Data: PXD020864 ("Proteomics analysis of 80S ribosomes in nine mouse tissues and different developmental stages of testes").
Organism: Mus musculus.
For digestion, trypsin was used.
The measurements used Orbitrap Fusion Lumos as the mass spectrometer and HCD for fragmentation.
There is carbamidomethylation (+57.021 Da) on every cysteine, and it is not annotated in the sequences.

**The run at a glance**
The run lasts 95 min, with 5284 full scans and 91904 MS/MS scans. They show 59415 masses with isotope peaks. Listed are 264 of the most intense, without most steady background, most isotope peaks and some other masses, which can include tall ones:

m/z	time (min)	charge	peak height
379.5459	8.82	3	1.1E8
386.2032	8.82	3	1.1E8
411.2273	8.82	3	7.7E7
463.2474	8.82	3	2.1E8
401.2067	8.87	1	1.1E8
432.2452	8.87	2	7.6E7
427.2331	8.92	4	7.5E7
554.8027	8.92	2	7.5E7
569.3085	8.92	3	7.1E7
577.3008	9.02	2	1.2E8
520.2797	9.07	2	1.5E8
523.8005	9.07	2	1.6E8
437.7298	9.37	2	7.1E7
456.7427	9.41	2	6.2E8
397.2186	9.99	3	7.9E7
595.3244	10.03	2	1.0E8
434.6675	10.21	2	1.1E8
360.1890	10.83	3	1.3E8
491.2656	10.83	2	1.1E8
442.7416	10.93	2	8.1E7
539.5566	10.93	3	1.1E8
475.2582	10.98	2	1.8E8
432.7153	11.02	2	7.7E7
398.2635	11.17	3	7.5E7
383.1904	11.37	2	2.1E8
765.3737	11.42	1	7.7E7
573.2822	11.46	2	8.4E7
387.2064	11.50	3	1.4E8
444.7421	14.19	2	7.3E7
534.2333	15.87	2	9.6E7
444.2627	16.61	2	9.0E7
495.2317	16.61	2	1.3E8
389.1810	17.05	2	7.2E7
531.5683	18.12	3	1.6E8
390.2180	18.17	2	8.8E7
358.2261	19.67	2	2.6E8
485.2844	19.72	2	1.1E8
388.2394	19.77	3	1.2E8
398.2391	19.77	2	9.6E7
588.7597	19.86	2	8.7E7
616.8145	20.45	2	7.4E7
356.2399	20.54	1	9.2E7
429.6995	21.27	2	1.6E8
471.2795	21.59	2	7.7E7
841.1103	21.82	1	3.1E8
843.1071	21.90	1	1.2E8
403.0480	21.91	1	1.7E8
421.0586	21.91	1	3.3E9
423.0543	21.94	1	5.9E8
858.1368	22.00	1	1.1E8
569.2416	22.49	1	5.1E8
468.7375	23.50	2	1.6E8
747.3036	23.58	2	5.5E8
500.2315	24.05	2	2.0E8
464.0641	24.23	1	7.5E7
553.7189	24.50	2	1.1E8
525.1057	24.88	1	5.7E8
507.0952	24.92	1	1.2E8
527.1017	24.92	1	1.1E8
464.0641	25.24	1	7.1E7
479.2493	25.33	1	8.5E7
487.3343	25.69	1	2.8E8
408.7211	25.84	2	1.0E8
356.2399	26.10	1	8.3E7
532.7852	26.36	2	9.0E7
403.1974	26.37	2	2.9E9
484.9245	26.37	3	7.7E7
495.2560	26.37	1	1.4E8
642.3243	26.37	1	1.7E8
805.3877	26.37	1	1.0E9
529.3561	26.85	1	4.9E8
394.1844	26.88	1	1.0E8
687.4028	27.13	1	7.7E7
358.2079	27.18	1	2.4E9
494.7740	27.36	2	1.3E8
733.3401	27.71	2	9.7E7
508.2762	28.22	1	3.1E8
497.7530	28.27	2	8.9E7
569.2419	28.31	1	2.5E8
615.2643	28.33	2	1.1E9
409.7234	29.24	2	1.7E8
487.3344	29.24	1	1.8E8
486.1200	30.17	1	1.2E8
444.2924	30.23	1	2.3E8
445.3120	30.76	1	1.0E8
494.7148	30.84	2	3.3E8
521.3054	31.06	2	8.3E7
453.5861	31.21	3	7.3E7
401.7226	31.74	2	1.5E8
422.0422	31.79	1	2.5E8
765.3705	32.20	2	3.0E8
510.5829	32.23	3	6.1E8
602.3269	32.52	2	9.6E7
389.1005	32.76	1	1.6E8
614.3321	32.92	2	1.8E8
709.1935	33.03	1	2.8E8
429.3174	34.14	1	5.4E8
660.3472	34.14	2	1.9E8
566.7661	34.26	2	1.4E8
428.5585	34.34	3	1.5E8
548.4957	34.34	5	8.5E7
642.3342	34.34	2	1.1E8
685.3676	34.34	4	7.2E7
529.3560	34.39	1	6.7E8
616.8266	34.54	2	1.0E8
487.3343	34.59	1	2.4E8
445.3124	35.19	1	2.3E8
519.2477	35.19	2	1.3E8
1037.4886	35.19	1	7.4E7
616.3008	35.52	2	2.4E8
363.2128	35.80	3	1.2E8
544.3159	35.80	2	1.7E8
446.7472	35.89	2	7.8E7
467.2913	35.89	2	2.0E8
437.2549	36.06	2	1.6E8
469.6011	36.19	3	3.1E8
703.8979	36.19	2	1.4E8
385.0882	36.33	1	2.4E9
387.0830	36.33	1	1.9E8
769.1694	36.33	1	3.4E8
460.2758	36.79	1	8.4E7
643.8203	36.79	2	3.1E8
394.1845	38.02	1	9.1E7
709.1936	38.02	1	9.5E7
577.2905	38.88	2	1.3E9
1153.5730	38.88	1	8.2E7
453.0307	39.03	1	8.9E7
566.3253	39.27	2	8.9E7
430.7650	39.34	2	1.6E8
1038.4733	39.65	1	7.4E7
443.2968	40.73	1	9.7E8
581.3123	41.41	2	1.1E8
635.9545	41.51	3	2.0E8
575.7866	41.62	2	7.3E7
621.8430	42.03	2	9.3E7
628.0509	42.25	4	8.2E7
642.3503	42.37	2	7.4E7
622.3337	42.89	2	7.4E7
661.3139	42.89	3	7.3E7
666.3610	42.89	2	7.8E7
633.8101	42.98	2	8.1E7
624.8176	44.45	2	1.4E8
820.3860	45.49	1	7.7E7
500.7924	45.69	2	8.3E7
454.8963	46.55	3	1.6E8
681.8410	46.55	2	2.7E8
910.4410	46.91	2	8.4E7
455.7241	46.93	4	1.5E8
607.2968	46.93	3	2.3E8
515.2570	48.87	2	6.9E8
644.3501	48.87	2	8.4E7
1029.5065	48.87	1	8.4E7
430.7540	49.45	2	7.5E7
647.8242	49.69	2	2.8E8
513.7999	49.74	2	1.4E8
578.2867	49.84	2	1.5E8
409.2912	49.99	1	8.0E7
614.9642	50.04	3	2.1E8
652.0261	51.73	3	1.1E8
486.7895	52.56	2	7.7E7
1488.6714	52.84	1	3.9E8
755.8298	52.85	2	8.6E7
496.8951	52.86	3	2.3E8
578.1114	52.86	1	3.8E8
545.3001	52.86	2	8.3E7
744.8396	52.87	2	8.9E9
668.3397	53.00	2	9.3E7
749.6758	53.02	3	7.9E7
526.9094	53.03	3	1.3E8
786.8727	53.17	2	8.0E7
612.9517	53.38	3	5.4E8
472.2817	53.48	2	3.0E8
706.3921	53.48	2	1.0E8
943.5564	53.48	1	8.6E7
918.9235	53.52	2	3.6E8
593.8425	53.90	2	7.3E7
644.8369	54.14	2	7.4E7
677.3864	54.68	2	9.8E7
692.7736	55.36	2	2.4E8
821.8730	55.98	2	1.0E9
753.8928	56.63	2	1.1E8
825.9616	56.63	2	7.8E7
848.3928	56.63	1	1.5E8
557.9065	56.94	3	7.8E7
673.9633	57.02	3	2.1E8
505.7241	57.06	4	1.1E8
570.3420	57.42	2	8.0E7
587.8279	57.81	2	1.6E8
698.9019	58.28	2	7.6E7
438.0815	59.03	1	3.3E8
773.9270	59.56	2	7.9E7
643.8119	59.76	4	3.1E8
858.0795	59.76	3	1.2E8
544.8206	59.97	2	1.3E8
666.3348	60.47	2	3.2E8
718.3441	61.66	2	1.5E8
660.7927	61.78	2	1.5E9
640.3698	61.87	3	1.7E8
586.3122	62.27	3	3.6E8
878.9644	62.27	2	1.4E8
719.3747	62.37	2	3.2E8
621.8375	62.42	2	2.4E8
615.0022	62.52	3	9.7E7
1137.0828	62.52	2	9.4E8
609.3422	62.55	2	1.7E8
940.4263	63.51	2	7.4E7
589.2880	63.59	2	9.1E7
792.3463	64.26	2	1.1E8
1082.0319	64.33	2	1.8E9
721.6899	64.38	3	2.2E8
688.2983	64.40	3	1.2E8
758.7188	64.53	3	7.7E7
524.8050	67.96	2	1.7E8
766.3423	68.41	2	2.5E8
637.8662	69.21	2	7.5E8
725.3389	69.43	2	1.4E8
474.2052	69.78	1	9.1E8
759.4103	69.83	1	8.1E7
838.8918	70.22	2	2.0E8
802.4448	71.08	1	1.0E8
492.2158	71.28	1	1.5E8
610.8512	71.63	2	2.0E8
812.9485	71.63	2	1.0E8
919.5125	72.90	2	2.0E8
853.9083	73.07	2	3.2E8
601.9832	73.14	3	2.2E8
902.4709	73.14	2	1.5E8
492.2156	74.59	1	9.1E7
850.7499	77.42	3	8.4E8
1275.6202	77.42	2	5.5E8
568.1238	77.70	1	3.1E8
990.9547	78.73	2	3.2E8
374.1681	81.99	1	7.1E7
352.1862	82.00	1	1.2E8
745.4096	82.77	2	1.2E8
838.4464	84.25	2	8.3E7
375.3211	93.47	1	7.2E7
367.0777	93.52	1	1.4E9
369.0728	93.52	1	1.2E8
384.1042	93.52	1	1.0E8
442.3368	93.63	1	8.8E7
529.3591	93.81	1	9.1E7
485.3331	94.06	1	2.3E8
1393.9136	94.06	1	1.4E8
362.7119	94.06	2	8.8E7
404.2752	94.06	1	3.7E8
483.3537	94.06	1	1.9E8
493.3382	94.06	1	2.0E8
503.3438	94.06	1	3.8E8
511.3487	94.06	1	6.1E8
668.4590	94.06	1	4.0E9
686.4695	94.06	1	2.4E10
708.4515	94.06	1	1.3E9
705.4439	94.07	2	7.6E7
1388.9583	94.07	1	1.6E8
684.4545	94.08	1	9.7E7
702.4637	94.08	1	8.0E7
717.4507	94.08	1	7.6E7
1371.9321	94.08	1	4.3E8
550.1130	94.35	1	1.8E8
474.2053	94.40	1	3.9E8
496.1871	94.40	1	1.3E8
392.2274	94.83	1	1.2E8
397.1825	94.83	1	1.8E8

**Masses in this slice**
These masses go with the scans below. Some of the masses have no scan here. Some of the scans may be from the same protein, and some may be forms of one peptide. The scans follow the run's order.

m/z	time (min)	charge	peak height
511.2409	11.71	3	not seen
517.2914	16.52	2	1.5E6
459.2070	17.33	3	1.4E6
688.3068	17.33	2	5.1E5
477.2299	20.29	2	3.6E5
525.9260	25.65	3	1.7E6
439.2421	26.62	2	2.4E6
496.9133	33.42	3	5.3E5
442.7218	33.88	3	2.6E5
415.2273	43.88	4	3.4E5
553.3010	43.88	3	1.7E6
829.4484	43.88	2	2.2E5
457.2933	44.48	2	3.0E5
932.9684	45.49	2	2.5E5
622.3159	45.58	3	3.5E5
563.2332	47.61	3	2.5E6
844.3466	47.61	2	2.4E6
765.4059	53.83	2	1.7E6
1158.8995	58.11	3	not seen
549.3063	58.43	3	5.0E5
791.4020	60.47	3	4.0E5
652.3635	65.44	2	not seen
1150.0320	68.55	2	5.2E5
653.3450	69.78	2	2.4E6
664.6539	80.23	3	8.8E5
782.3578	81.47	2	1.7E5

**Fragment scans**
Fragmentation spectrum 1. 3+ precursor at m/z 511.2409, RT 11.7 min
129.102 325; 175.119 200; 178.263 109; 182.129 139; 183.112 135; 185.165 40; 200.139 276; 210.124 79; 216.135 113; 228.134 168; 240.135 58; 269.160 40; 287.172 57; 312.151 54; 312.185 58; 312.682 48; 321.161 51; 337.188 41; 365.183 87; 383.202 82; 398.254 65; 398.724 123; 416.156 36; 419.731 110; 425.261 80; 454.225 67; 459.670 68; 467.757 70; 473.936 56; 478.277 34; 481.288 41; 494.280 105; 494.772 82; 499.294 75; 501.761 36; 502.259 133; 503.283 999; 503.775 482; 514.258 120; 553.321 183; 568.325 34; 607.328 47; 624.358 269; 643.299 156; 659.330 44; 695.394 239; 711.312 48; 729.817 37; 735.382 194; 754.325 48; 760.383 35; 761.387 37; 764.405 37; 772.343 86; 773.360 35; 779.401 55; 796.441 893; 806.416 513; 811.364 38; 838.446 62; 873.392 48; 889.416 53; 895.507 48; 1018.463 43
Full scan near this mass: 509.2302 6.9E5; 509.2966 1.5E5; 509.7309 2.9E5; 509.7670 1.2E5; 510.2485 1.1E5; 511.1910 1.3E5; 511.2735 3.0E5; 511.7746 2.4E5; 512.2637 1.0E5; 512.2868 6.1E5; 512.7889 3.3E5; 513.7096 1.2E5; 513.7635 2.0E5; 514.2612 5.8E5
Proposed sequence: RQLTCTEEMAHR
Certainty: 0.90
From: Na(+)/H(+) exchange regulatory cofactor NHE-RF2 (Nherf2, Q9JHL1)
Explained peaks:
- 175.119: y1
- 514.258: y4
- 643.299: y5
- 772.343: y6
- 873.392: y7
- 398.254: b3
- 499.294: b4
- 659.330: b5
- 760.383: b6
- 889.416: b7
- 1018.463: b8
- 754.325: y6-H2O
- 481.288: b4-H2O
- 321.161: b5-H2O²⁺

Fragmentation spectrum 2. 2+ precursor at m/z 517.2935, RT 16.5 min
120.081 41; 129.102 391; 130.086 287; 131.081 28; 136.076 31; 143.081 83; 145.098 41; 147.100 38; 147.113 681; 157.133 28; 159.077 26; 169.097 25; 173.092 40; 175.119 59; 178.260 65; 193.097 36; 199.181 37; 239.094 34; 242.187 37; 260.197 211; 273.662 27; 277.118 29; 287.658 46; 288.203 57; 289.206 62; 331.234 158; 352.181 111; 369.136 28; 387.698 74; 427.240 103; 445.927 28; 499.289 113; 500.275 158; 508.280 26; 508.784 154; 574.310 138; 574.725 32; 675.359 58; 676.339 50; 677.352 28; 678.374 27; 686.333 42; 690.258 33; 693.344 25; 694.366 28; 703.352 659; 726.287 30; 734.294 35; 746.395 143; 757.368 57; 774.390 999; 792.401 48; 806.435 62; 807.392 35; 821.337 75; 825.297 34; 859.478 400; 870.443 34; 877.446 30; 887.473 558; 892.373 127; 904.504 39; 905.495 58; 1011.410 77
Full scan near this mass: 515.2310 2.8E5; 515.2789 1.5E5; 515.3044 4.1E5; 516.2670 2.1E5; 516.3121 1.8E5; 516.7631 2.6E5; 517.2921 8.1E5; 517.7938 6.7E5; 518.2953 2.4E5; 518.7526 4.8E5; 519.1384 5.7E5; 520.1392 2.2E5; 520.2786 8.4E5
Proposed sequence: RAQAFEAIK
Certainty: 0.99
From: Large ribosomal subunit protein mL63 (Mrpl57, Q9CQF8)
Explained peaks:
- 147.113: y1
- 260.197: y2
- 331.234: y3
- 806.435: y7
- 427.240: b4
- 574.310: b5
- 287.658: b5²⁺
- 703.352: b6
- 352.181: b6²⁺
- 774.390: b7
- 387.698: b7²⁺
- 887.473: b8
- 129.102: y1-H2O
- 130.086: y1-NH3
- 242.187: y2-H2O
- 757.368: b7-NH3
- 870.443: b8-NH3
- 675.359: a6
- 746.395: a7
- 859.478: a8
- 508.784: precursor-NH3²⁺
- 277.118: int(FE)
- 120.081: imm. F

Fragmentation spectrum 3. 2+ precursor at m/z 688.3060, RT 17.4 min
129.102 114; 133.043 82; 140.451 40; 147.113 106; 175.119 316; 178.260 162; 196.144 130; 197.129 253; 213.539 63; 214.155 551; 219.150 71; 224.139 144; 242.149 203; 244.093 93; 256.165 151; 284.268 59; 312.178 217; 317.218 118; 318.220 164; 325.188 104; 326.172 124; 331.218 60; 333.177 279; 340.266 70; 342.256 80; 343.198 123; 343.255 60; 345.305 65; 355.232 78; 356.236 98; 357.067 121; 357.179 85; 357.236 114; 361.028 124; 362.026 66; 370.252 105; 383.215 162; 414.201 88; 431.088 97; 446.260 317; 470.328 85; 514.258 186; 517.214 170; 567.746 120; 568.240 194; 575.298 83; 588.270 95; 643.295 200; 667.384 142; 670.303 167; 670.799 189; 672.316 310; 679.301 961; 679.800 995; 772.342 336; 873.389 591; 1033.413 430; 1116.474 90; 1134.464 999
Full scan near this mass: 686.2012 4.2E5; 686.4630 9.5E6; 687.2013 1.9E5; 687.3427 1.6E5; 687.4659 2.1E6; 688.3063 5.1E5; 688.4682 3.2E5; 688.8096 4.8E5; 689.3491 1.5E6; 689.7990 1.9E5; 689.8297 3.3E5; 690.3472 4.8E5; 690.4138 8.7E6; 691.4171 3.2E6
Compared with scan 1, this peptide measures about 156.10 Da lighter. The peaks in common include that scan's y1, y4, y5, y6 and y7. Shifted by that mass: that scan's b3 to 242.149 (b2 here), b4 to 343.198 (b3 here).
Proposed sequence: QLTCTEEMAHR
Certainty: 0.99
From: Na(+)/H(+) exchange regulatory cofactor NHE-RF2 (Nherf2, Q9JHL1)
Explained peaks:
- 175.119: y1
- 312.178: y2
- 383.215: y3
- 514.258: y4
- 643.295: y5
- 772.342: y6
- 873.389: y7
- 1033.413: y8
- 517.214: y8²⁺
- 1134.464: y9
- 242.149: b2
- 343.198: b3
- 224.139: b2-H2O
- 325.188: b3-H2O
- 326.172: b3-NH3
- 214.155: a2
- 679.301: precursor-H2O²⁺
- 679.800: precursor-NH3²⁺
- 133.043: imm. C(cam)

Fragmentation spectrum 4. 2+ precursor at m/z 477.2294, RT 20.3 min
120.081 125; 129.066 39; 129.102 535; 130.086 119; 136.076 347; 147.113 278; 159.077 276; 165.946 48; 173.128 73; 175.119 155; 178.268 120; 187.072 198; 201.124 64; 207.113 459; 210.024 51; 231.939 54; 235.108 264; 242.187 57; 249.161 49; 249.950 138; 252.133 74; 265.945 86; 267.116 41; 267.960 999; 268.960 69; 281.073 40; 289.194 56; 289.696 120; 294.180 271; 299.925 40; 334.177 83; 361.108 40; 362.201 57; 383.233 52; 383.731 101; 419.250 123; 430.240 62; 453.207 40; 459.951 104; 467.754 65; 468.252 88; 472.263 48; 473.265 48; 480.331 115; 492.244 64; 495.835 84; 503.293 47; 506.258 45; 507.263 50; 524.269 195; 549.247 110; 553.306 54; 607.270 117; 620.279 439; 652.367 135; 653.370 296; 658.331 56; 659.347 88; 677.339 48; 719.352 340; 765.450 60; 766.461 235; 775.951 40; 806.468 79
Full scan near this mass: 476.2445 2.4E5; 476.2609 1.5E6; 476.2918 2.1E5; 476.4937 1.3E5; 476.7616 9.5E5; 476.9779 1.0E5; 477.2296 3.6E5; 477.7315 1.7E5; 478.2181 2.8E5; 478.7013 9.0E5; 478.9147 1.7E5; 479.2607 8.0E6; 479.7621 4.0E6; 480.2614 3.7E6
Proposed sequence: AYVAMNER
Certainty: 0.95
From: UPF0449 protein C19orf25 homolog (Q9D7E4)
Explained peaks:
- 175.119: y1
- 549.247: y4
- 620.279: y5
- 719.352: y6
- 235.108: b2
- 334.177: b3
- 207.113: a2
- 136.076: imm. Y

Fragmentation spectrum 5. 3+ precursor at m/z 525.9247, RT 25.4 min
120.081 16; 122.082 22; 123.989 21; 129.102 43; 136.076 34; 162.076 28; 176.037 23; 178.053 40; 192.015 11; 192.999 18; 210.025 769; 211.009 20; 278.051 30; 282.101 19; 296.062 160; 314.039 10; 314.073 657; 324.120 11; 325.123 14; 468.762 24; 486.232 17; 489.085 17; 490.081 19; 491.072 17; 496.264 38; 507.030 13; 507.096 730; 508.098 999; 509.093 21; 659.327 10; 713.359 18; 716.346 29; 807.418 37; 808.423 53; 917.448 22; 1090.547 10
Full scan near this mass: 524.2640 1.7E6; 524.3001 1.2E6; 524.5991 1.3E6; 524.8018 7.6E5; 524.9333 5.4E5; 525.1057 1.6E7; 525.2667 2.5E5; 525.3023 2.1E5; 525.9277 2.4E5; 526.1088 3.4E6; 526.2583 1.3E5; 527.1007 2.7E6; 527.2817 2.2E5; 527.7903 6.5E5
Proposed sequence: RGPQGYGFNLHSDK
Certainty: 0.90
From: Na(+)/H(+) exchange regulatory cofactor NHE-RF2 (Nherf2, Q9JHL1)
Explained peaks:
- 486.232: y4
- 713.359: y6
- 917.448: y8
- 496.264: b5
- 659.327: b6
- 716.346: b7
- 1090.547: b10
- 129.102: y1-H2O
- 120.081: imm. F
- 136.076: imm. Y

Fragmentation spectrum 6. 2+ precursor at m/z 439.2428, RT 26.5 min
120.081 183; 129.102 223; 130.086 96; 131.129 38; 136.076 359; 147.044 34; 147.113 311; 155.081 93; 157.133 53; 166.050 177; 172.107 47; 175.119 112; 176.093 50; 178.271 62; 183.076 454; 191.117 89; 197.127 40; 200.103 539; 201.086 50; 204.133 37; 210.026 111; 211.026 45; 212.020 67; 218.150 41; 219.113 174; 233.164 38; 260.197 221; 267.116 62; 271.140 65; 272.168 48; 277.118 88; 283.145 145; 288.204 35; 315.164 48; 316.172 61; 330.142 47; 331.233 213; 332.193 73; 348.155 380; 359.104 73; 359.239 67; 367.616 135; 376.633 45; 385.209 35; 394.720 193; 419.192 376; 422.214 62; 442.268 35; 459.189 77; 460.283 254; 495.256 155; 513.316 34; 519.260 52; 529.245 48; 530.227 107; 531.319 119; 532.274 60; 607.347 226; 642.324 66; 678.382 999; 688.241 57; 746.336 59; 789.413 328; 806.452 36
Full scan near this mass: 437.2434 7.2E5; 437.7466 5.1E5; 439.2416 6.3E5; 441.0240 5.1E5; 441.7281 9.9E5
Relative to scan 2, the neutral mass is about 156.10 Da lighter. Recurring here: scan 2's y1, y2 and y3. Moved by the same mass: that scan's b4 to 271.140 (b3 here).
Proposed sequence: AQAFEAIK
Certainty: 0.99
From: Large ribosomal subunit protein mL63 (Mrpl57, Q9CQF8)
Explained peaks:
- 147.113: y1
- 260.197: y2
- 331.233: y3
- 607.347: y5
- 678.382: y6
- 200.103: b2
- 271.140: b3
- 129.102: y1-H2O
- 130.086: y1-NH3
- 442.268: y4-H2O
- 789.413: y7-NH3
- 394.720: y7-H2O²⁺
- 183.076: b2-NH3
- 529.245: b5-H2O
- 530.227: b5-NH3
- 172.107: a2
- 191.117: int(AF-CO)
- 201.086: int(EA)
- 219.113: int(AF)
- 277.118: int(FE)
- 330.142: int(AFE-H2O)
- 348.155: int(AFE)
- 419.192: int(AFEA)
- 120.081: imm. F

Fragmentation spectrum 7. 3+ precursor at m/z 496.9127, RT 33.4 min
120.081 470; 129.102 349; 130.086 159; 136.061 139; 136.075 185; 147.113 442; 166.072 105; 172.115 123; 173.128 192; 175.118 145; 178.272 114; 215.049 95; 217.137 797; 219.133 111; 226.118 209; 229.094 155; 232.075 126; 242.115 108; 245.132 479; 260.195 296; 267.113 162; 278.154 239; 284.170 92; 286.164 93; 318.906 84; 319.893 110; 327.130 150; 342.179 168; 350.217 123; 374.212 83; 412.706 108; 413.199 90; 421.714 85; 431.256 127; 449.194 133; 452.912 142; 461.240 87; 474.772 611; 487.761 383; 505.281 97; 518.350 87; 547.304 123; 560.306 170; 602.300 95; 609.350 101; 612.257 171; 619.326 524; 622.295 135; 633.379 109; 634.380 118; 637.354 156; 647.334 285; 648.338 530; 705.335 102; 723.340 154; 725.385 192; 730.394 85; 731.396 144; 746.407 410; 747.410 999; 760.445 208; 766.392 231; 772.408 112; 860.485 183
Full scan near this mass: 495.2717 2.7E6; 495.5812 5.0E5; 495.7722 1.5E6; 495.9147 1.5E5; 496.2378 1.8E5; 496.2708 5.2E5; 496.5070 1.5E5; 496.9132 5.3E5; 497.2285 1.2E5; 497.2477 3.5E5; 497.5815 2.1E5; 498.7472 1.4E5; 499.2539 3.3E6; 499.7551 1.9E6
Proposed sequence: LQHENTFNNIMK
Certainty: 0.99
From: Acetyl-coenzyme A thioesterase (Acot12, Q9DBK0)
Explained peaks:
- 147.113: y1
- 278.154: y2
- 505.281: y4
- 619.326: y5
- 766.392: y6
- 622.295: b5
- 723.340: b6
- 129.102: y1-H2O
- 130.086: y1-NH3
- 374.212: y3-NH3
- 602.300: y5-NH3
- 705.335: b6-H2O
- 342.179: int(NNI)
- 120.081: imm. F

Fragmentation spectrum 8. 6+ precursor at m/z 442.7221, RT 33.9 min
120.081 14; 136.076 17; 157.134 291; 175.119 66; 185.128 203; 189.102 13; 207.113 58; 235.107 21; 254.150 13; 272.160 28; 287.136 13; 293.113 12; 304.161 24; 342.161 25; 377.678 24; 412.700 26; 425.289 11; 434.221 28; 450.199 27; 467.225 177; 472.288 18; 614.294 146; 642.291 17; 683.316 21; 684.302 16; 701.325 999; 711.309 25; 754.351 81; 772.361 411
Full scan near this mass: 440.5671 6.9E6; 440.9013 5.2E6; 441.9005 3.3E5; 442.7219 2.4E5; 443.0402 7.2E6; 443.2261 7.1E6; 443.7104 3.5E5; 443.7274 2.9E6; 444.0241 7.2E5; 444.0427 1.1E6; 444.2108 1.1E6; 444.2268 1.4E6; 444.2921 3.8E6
Proposed sequence: LAEMPADSGYPAYLGARLASFYER selected as M+3
Certainty: 0.90
From: V-type proton ATPase catalytic subunit A (Atp6v1a, P50516)
Explained peaks:
- 175.119: y1
- 304.161: y2
- 467.225: y3
- 614.294: y4
- 701.325: y5
- 772.361: y6
- 185.128: b2
- 287.136: y2-NH3
- 450.199: y3-NH3
- 683.316: y5-H2O
- 684.302: y5-NH3
- 342.161: y5-H2O²⁺
- 754.351: y6-H2O
- 377.678: y6-H2O²⁺
- 434.221: y7-H2O²⁺
- 157.134: a2
- 207.113: int(AY-CO)
- 235.107: int(AY)
- 254.150: int(LAS-H2O)
- 272.160: int(LAS)
- 293.113: int(YE)
- 120.081: imm. F
- 136.076: imm. Y

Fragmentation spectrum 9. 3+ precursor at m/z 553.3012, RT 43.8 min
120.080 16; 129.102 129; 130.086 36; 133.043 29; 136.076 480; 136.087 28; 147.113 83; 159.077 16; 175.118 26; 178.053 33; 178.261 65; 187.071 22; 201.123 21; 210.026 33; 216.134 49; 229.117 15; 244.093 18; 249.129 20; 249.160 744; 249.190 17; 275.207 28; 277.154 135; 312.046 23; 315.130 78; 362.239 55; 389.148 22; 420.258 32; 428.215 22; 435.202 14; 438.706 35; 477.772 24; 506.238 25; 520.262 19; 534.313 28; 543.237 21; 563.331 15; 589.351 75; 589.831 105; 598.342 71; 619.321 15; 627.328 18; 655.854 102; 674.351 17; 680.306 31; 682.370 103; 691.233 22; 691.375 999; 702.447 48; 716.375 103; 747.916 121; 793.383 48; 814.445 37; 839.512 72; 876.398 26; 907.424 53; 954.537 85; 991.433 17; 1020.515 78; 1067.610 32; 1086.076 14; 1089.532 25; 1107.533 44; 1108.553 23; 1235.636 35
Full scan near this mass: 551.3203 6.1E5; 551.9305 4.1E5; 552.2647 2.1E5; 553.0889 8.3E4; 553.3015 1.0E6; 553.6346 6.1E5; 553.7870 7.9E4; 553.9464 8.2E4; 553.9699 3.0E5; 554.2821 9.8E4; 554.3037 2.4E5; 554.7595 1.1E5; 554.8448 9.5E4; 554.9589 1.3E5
Proposed sequence: YIADQLDHLNISKK
Certainty: 0.99
From: Large ribosomal subunit protein mL63 (Mrpl57, Q9CQF8)
Explained peaks:
- 147.113: y1
- 275.207: y2
- 362.239: y3
- 702.447: y6
- 839.512: y7
- 420.258: y7²⁺
- 954.537: y8
- 477.772: y8²⁺
- 1067.610: y9
- 534.313: y9²⁺
- 598.342: y10²⁺
- 655.854: y11²⁺
- 691.375: y12²⁺
- 747.916: y13²⁺
- 277.154: b2
- 129.102: y1-H2O
- 130.086: y1-NH3
- 589.831: y10-NH3²⁺
- 682.370: y12-H2O²⁺
- 249.160: a2
- 159.077: int(AD-CO)
- 187.071: int(AD)
- 201.123: int(IS)
- 216.134: int(SK)
- 229.117: int(LD)
- 244.093: int(DQ)
- 315.130: int(ADQ)
- 428.215: int(IADQ)
- 136.076: imm. Y

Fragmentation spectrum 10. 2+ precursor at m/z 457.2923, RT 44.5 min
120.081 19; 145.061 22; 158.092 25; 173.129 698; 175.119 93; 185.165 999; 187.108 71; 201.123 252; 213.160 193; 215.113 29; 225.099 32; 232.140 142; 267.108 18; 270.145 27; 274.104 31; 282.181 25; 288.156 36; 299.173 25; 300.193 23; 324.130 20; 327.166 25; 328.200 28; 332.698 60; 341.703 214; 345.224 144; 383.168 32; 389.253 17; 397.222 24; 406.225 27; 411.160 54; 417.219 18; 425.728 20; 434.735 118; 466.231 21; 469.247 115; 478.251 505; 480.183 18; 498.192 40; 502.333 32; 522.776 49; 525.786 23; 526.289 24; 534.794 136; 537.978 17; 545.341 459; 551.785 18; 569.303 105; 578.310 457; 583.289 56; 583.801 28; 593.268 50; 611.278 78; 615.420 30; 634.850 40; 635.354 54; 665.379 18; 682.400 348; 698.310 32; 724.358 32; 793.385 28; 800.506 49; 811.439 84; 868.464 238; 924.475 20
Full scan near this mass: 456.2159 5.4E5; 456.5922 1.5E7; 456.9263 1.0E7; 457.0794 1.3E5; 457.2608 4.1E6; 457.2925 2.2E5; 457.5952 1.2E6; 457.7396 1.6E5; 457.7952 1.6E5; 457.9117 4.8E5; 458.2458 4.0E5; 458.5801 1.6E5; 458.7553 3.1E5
Proposed sequence: IGQIITIR
Certainty: 0.90
From: Acetyl-coenzyme A thioesterase (Acot12, Q9DBK0)
Explained peaks:
- 175.119: y1
- 389.253: y3
- 502.333: y4
- 615.420: y5
- 800.506: y7
- 299.173: b3
- 158.092: y1-NH3
Probable co-eluting peptide: VISLSGEHSIIGR [z=3] - b2 213.160, y2 232.140, b3 300.193, y3 345.224, y5 545.341, y6 682.400, y8 868.464

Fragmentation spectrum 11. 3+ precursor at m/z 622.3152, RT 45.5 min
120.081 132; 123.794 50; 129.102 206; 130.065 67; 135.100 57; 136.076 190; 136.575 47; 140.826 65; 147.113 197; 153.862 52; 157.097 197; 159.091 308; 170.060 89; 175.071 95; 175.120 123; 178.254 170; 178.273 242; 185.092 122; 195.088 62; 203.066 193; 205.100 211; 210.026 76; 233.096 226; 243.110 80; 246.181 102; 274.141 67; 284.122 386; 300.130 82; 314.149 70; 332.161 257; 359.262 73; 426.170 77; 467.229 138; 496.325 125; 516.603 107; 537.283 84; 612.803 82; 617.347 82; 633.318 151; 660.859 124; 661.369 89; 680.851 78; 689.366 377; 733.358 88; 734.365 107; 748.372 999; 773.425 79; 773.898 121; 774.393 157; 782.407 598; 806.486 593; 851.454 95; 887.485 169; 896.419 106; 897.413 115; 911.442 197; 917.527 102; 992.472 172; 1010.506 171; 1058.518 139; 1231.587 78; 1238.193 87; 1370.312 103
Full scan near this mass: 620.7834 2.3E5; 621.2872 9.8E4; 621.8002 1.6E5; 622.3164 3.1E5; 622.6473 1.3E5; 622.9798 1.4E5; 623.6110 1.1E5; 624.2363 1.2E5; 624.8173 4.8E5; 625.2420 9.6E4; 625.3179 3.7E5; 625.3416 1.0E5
Proposed sequence: DSVWGSGGGQQPVNHLVK
Certainty: 0.99
From: Programmed cell death protein 4 (Pdcd4, Q61823)
Explained peaks:
- 147.113: y1
- 246.181: y2
- 359.262: y3
- 496.325: y4
- 806.486: y7
- 617.347: y12²⁺
- 660.859: y13²⁺
- 689.366: y14²⁺
- 782.407: y15²⁺
- 203.066: b2
- 129.102: y1-H2O
- 917.527: y8-NH3
- 680.851: y14-NH3²⁺
- 773.898: y15-NH3²⁺
- 284.122: b3-H2O
- 175.071: a2
- 274.141: a3
- 243.110: int(GGQ)
- 300.130: int(GGGQ)
- 314.149: int(GQQ)
- 159.091: imm. W

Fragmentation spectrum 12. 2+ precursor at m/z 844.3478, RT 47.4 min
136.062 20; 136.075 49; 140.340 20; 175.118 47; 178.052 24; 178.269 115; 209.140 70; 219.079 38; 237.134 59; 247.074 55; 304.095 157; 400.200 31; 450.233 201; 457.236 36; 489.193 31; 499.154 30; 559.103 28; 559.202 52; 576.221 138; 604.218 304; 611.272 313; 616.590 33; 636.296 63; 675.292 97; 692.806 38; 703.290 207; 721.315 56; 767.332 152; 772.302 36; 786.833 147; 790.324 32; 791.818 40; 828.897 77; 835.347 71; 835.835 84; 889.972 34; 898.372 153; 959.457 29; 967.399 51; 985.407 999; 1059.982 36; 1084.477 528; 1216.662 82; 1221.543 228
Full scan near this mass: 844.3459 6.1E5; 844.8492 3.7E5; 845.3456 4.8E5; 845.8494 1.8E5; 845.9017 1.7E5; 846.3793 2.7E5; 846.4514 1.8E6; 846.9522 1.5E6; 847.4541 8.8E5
Proposed sequence: DMGYHVSMMADSTSR
Certainty: 0.99
From: V-type proton ATPase catalytic subunit A (Atp6v1a, P50516)
Explained peaks:
- 175.118: y1
- 450.233: y4
- 636.296: y6
- 767.332: y7
- 898.372: y8
- 985.407: y9
- 1084.477: y10
- 1221.543: y11
- 611.272: y11²⁺
- 692.806: y12²⁺
- 721.315: y13²⁺
- 786.833: y14²⁺
- 247.074: b2
- 304.095: b3
- 604.218: b5
- 703.290: b6
- 790.324: b7
- 967.399: y9-H2O
- 772.302: b7-H2O
- 219.079: a2
- 576.221: a5
- 675.292: a6
- 835.347: precursor-H2O²⁺
- 835.835: precursor-NH3²⁺
- 209.140: int(HV-CO)
- 237.134: int(HV)
- 400.200: int(YHV)
- 489.193: int(MGYH)
- 136.075: imm. Y

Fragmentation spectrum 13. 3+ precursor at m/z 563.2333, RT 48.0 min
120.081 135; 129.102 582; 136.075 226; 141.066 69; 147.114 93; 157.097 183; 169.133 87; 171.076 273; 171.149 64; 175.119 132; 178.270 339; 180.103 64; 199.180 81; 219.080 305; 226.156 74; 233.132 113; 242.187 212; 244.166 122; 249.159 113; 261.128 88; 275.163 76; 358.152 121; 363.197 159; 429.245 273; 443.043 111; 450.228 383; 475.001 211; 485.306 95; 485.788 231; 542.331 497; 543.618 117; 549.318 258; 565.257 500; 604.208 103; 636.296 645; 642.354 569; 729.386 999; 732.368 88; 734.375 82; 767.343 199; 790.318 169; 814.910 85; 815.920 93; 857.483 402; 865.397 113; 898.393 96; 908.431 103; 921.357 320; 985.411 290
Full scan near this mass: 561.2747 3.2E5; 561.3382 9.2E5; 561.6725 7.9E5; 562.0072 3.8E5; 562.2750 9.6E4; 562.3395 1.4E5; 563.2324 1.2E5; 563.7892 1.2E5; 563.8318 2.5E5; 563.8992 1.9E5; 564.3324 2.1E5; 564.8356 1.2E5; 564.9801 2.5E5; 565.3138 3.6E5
The same neutral mass as scan 12, at another charge. Shared peaks include that scan's b5, b7, y1, y4, y6, y7, y8 and y9.
Proposed sequence: DMGYHVSMMADSTSR
Certainty: 0.99
From: V-type proton ATPase catalytic subunit A (Atp6v1a, P50516)
Explained peaks:
- 175.119: y1
- 363.197: y3
- 450.228: y4
- 565.257: y5
- 636.296: y6
- 767.343: y7
- 898.393: y8
- 985.411: y9
- 604.208: b5
- 790.318: b7
- 921.357: b8
- 219.080: a2
- 358.152: int(GYH)
- 136.075: imm. Y

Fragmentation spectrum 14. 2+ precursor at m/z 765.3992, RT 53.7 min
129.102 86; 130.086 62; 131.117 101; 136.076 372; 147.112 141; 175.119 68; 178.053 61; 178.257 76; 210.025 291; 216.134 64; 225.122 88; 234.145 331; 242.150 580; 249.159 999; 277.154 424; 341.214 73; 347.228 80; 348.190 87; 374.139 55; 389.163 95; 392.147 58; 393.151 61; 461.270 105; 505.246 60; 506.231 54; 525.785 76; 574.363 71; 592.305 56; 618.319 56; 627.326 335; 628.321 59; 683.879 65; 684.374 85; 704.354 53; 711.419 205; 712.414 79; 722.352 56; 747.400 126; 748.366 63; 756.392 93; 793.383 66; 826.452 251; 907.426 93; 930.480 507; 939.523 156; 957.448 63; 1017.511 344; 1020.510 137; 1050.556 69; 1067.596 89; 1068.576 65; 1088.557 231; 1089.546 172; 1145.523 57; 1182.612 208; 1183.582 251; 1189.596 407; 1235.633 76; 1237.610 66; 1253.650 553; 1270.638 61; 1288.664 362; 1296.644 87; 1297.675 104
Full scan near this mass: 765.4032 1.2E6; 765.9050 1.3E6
Against scan 9, the neutral mass is about 128.10 Da lighter. The peaks in common include scan 9's b2 and y1. Shifted by that mass: scan 9's y3 to 234.145 (y2 here), y6 to 574.363 (y5 here), y7 to 711.419 (y6 here), y8 to 826.452 (y7 here), y9 to 939.523 (y8 here).
Proposed sequence: YIADQLDHLNISK
Certainty: 0.99
From: Large ribosomal subunit protein mL63 (Mrpl57, Q9CQF8)
Explained peaks:
- 147.112: y1
- 234.145: y2
- 347.228: y3
- 461.270: y4
- 574.363: y5
- 711.419: y6
- 826.452: y7
- 939.523: y8
- 1067.596: y9
- 1182.612: y10
- 1253.650: y11
- 627.326: y11²⁺
- 683.879: y12²⁺
- 277.154: b2
- 348.190: b3
- 704.354: b6
- 1183.582: b10
- 1296.644: b11
- 129.102: y1-H2O
- 130.086: y1-NH3
- 216.134: y2-H2O
- 1050.556: y9-NH3
- 525.785: y9-NH3²⁺
- 1235.633: y11-H2O
- 618.319: y11-H2O²⁺
- 249.159: a2
- 756.392: precursor-H2O²⁺
- 136.076: imm. Y
Probable co-eluting peptide: LQVTASPQSLCGLR [z=2] - y1 175.119, b2 242.150, y8 930.480, y9 1017.511, y10 1088.557, y11 1189.596, y12 1288.664

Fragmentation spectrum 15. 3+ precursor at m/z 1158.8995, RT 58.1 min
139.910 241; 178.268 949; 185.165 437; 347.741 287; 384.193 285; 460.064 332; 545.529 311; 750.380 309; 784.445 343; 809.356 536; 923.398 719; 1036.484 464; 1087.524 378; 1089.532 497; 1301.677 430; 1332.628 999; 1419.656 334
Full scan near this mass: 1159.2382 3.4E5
Proposed sequence: VIPTEEHVEGPLPSPVTN[+0.9840]GTSPAQLNGGSVCSSR
Certainty: 0.55
From: a variant or close relative of Na(+)/H(+) exchange regulatory cofactor NHE-RF2 (Nherf2, Q9JHL1), if the peptide is right
Explained peaks:
- 809.356: y8
- 923.398: y9
- 1036.484: y10
- 1332.628: y13
- 1419.656: y14
- 1087.524: y22²⁺
- 1301.677: b12
- 185.165: a2

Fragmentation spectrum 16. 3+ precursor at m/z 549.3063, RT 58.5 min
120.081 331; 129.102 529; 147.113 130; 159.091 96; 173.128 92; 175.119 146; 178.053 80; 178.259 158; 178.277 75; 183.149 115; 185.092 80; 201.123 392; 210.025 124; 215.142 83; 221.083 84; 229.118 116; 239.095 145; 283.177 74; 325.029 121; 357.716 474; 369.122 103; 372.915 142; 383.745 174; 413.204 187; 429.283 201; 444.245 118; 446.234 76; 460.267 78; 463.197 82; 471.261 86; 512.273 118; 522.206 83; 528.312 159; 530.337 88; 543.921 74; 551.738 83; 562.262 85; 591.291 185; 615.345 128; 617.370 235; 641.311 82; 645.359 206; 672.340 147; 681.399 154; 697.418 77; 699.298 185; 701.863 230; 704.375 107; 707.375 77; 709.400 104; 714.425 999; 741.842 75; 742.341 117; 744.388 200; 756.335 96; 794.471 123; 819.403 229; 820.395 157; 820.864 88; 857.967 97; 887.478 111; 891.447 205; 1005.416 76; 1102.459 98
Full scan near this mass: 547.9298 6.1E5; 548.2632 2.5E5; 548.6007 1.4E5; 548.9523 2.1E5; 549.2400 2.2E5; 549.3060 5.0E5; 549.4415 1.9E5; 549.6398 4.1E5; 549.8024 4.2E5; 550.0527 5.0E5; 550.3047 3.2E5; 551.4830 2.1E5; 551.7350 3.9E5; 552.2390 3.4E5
Proposed sequence: DIKWEFIPSKNLR
Certainty: 0.99
From: V-type proton ATPase catalytic subunit A (Atp6v1a, P50516)
Explained peaks:
- 175.119: y1
- 530.337: y4
- 617.370: y5
- 714.425: y6
- 357.716: y6²⁺
- 645.359: y10²⁺
- 709.400: y11²⁺
- 229.118: b2
- 672.340: b5
- 819.403: b6
- 201.123: a2
- 463.197: int(WEF)
- 591.291: int(KWEF)
- 120.081: imm. F
- 159.091: imm. W

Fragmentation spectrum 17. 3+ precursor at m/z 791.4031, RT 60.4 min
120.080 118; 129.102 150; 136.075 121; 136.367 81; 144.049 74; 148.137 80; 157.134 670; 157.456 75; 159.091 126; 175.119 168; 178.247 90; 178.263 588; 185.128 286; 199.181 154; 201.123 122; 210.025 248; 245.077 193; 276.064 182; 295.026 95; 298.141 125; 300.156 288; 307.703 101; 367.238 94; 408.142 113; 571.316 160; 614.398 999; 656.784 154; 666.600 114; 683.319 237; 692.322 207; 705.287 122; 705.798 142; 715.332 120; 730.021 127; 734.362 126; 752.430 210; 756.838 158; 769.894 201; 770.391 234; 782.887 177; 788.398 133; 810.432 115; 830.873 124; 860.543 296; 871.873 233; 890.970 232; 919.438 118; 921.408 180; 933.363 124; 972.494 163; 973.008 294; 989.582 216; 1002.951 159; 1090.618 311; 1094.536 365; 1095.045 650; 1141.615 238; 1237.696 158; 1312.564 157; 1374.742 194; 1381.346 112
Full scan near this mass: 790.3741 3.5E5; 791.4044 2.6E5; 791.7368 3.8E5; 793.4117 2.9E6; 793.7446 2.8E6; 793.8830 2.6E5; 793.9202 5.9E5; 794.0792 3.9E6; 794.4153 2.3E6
Proposed sequence: ALDEYYDKHFTEFVPLRTK
Certainty: 0.99
From: V-type proton ATPase catalytic subunit A (Atp6v1a, P50516)
Explained peaks:
- 614.398: y5
- 307.703: y5²⁺
- 860.543: y7
- 989.582: y8
- 1090.618: y9
- 1237.696: y10
- 1374.742: y11
- 890.970: y14²⁺
- 972.494: y15²⁺
- 1094.536: y17²⁺
- 185.128: b2
- 300.156: b3
- 692.322: b11²⁺
- 756.838: b12²⁺
- 129.102: y1-H2O
- 683.319: b11-H2O²⁺
- 919.438: b15-H2O²⁺
- 157.134: a2
- 245.077: int(DE)
- 408.142: int(DEY)
- 120.080: imm. F
- 136.075: imm. Y
- 1095.045: y17²⁺ M+1

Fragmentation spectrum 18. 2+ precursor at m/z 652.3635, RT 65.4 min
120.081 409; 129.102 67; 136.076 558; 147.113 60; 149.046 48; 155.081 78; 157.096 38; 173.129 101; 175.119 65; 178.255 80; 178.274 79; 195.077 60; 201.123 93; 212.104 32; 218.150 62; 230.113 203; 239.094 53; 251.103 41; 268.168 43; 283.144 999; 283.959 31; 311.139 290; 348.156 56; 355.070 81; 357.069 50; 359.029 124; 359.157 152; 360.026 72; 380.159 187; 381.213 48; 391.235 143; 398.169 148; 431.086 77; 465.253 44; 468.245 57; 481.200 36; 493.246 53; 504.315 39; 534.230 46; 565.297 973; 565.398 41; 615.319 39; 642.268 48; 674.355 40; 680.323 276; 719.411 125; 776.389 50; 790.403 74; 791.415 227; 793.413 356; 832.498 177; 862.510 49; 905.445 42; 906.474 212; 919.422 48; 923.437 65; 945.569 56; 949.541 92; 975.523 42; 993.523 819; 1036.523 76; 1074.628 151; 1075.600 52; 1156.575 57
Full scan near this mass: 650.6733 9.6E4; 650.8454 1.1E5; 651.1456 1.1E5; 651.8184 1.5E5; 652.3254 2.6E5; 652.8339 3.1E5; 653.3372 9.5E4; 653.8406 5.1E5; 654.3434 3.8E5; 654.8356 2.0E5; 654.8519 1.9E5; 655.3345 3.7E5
Proposed sequence: TQEILSQLPFK
Certainty: 0.99
From: Glutaredoxin-1 (Glrx, Q9QUH0)
Explained peaks:
- 147.113: y1
- 391.235: y3
- 504.315: y4
- 719.411: y6
- 832.498: y7
- 945.569: y8
- 1074.628: y9
- 230.113: b2
- 359.157: b3
- 129.102: y1-H2O
- 212.104: b2-H2O
- 993.523: b9-NH3
- 120.081: imm. F
Probable co-eluting peptide: FYSLLDPSYAK [z=2] - y2 218.150, b2 311.139, y3 381.213, b3 398.169, y4 468.245, y5 565.297, y6 680.323, y7 793.413

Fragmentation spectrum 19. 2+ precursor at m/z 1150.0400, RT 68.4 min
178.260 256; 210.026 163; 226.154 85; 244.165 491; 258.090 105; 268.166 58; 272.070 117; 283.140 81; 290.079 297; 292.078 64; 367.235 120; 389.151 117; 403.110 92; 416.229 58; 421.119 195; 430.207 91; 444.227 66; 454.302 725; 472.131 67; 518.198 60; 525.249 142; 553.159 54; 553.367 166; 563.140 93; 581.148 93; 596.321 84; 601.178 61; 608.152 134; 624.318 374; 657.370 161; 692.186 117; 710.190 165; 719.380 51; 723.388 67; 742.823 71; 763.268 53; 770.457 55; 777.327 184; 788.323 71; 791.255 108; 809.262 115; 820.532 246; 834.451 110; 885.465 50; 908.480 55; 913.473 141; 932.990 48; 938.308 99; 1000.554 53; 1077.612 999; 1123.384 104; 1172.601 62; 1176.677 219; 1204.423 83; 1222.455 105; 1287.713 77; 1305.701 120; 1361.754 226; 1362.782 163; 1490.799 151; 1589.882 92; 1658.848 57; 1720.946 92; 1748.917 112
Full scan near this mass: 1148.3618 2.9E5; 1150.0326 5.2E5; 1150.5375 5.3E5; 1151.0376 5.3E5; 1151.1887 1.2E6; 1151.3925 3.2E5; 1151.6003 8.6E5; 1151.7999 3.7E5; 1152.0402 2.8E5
Proposed sequence: ECMCEVEGQVPCPGLVPLPK
Certainty: 0.90
From: Small ribosomal subunit protein mS25 (Mrps25, Q9D125)
Explained peaks:
- 244.165: y2
- 454.302: y4
- 553.367: y5
- 820.532: y8
- 1077.612: y10
- 1176.677: y11
- 1361.754: y13
- 1490.799: y14
- 1589.882: y15
- 290.079: b2
- 421.119: b3
- 581.148: b4
- 710.190: b5
- 809.262: b6
- 938.308: b7
- 1123.384: b9
- 1222.455: b10
- 226.154: y2-H2O
- 1287.713: y12-NH3
- 272.070: b2-H2O
- 403.110: b3-H2O
- 563.140: b4-H2O
- 692.186: b5-H2O
- 791.255: b6-H2O
- 1204.423: b10-H2O
- 553.159: a4
- 258.090: int(PC)
- 268.166: int(PGL)
- 292.078: int(CM)
- 367.235: int(PGLV)
- 389.151: int(CEV)
- 525.249: int(PCPGL)
- 624.318: int(PCPGLV)

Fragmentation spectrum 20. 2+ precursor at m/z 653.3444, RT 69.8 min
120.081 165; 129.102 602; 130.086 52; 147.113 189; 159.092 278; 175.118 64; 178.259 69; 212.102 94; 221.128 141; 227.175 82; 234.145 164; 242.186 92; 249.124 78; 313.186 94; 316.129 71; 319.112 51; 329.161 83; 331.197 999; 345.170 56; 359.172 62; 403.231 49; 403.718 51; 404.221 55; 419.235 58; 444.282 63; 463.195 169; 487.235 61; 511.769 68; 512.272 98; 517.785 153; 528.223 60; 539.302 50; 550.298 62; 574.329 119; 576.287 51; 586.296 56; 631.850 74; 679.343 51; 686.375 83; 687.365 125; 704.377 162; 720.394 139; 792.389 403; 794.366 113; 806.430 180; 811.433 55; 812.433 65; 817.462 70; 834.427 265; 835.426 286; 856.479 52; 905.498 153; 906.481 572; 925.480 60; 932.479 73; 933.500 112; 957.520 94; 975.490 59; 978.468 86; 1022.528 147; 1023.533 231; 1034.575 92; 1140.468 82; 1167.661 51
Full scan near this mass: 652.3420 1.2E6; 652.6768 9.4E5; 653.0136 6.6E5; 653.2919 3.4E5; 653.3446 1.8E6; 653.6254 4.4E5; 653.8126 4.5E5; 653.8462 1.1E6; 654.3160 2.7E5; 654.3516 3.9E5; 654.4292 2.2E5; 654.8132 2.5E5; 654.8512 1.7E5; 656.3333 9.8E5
Proposed sequence: [+43.0058]-DIKWEFIPSK
Certainty: 0.85
From: V-type proton ATPase catalytic subunit A (Atp6v1a, P50516)
Explained peaks:
- 147.113: y1
- 234.145: y2
- 331.197: y3
- 444.282: y4
- 720.394: y6
- 906.481: y7
- 1034.575: y8
- 517.785: y8²⁺
- 574.329: y9²⁺
- 586.296: b4
- 975.490: b7
- 129.102: y1-H2O
- 130.086: y1-NH3
- 313.186: y3-H2O
- 463.195: int(WEF)
- 120.081: imm. F
- 159.092: imm. W

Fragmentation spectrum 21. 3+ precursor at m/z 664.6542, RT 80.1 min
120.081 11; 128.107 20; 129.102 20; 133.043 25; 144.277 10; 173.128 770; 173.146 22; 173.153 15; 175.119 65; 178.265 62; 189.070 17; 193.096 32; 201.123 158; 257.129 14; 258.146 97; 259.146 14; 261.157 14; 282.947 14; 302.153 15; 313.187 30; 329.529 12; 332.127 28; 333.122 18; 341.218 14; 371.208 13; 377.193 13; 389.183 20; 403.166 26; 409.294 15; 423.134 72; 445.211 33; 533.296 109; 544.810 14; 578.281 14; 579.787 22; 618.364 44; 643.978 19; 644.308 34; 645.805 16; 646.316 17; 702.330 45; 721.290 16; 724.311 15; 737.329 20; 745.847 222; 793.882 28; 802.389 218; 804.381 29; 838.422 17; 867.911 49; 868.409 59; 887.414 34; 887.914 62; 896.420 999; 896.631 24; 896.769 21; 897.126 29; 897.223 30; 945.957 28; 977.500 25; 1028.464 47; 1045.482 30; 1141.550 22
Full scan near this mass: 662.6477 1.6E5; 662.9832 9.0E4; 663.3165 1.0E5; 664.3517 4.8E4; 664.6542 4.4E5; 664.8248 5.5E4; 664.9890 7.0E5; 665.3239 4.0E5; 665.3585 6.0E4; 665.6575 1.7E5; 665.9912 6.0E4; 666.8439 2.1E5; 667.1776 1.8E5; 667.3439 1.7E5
Proposed sequence: TVGMLSNMISFYDMARR
Certainty: 0.99
From: V-type proton ATPase catalytic subunit A (Atp6v1a, P50516)
Explained peaks:
- 175.119: y1
- 533.296: y4
- 1045.482: y8
- 579.787: y9²⁺
- 702.330: y11²⁺
- 745.847: y12²⁺
- 802.389: y13²⁺
- 867.911: y14²⁺
- 896.420: y15²⁺
- 945.957: y16²⁺
- 201.123: b2
- 258.146: b3
- 389.183: b4
- 1028.464: y8-NH3
- 1141.550: y9-NH3
- 737.329: y12-NH3²⁺
- 793.882: y13-NH3²⁺
- 887.414: y15-H2O²⁺
- 887.914: y15-NH3²⁺
- 173.128: a2
- 189.070: int(GM)
- 302.153: int(GML)
- 333.122: int(SNM)
- 120.081: imm. F
- 868.409: y14²⁺ M+1

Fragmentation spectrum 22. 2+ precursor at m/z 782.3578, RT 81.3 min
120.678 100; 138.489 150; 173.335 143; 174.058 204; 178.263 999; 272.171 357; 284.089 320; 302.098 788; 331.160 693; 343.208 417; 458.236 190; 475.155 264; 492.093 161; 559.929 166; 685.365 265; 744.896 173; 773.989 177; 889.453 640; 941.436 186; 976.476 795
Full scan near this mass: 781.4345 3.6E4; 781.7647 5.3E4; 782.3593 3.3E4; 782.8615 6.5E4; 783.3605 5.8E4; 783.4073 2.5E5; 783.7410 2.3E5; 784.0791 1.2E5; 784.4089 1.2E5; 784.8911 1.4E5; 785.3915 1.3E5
Proposed sequence: [+42.0106]-MEGDLSGFNIDAPR
Certainty: 0.99
From: Sideroflexin-2 (Sfxn2, Q925N2)
Explained peaks:
- 272.171: y2
- 343.208: y3
- 458.236: y4
- 685.365: y6
- 889.453: y8
- 976.476: y9
- 174.058: b1
- 475.155: b4
- 284.089: int(EGD-H2O)
- 302.098: int(EGD)

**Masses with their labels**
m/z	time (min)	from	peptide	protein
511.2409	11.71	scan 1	RQLTCTEEMAHR	Nherf2
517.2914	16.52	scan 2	RAQAFEAIK	Mrpl57
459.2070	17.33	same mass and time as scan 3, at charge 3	QLTCTEEMAHR	Nherf2
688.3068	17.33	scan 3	QLTCTEEMAHR	Nherf2
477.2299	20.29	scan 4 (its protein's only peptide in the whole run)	AYVAMNER	UPF0449 protein C19orf25 homolog (Q9D7E4) (rests on one peptide)
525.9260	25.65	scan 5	RGPQGYGFNLHSDK	Nherf2
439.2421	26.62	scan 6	AQAFEAIK	Mrpl57
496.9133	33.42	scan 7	LQHENTFNNIMK	Acot12
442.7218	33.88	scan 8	LAEMPADSGYPAYLGARLASFYER selected as M+3	Atp6v1a
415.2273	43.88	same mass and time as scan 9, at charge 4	YIADQLDHLNISKK	Mrpl57
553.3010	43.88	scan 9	YIADQLDHLNISKK	Mrpl57
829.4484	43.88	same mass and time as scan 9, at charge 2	YIADQLDHLNISKK	Mrpl57
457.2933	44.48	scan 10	IGQIITIR	Acot12
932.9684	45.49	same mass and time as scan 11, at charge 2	DSVWGSGGGQQPVNHLVK	Pdcd4
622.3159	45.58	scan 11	DSVWGSGGGQQPVNHLVK	Pdcd4
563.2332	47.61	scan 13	DMGYHVSMMADSTSR	Atp6v1a
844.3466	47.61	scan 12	DMGYHVSMMADSTSR	Atp6v1a
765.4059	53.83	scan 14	YIADQLDHLNISK	Mrpl57
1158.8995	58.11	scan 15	VIPTEEHVEGPLPSPVTN[+0.9840]GTSPAQLNGGSVCSSR (uncertain)	a variant or close relative of Nherf2, if the peptide is right
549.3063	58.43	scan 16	DIKWEFIPSKNLR	Atp6v1a
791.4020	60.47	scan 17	ALDEYYDKHFTEFVPLRTK	Atp6v1a
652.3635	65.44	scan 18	TQEILSQLPFK	Glrx
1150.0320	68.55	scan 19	ECMCEVEGQVPCPGLVPLPK	Mrps25
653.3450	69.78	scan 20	[+43.0058]-DIKWEFIPSK	Atp6v1a
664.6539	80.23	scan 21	TVGMLSNMISFYDMARR	Atp6v1a
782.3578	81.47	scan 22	[+42.0106]-MEGDLSGFNIDAPR	Sfxn2

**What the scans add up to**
- Scans 1, 3 and 5: 3 peptides of Na(+)/H(+) exchange regulatory cofactor NHE-RF2 (Nherf2, Q9JHL1). These scans cover residues 99-110 and 156-169 of its 337 residues. Scan 15 may belong here too.
- Scans 2, 6, 9 and 14: 4 peptides of Large ribosomal subunit protein mL63 (Mrpl57, Q9CQF8). These scans cover residues 67-75 and 87-100 of its 102 residues.
- Scans 7 and 10: 2 peptides of Acetyl-coenzyme A thioesterase (Acot12, Q9DBK0). These scans cover residues 68-75 and 149-160 of its 556 residues.
- Scans 8, 12, 13, 16, 17, 20 and 21: 6 peptides of V-type proton ATPase catalytic subunit A (Atp6v1a, P50516). These scans cover residues 130-142, 339-353, 365-388, 460-478 and 537-553 of its 617 residues.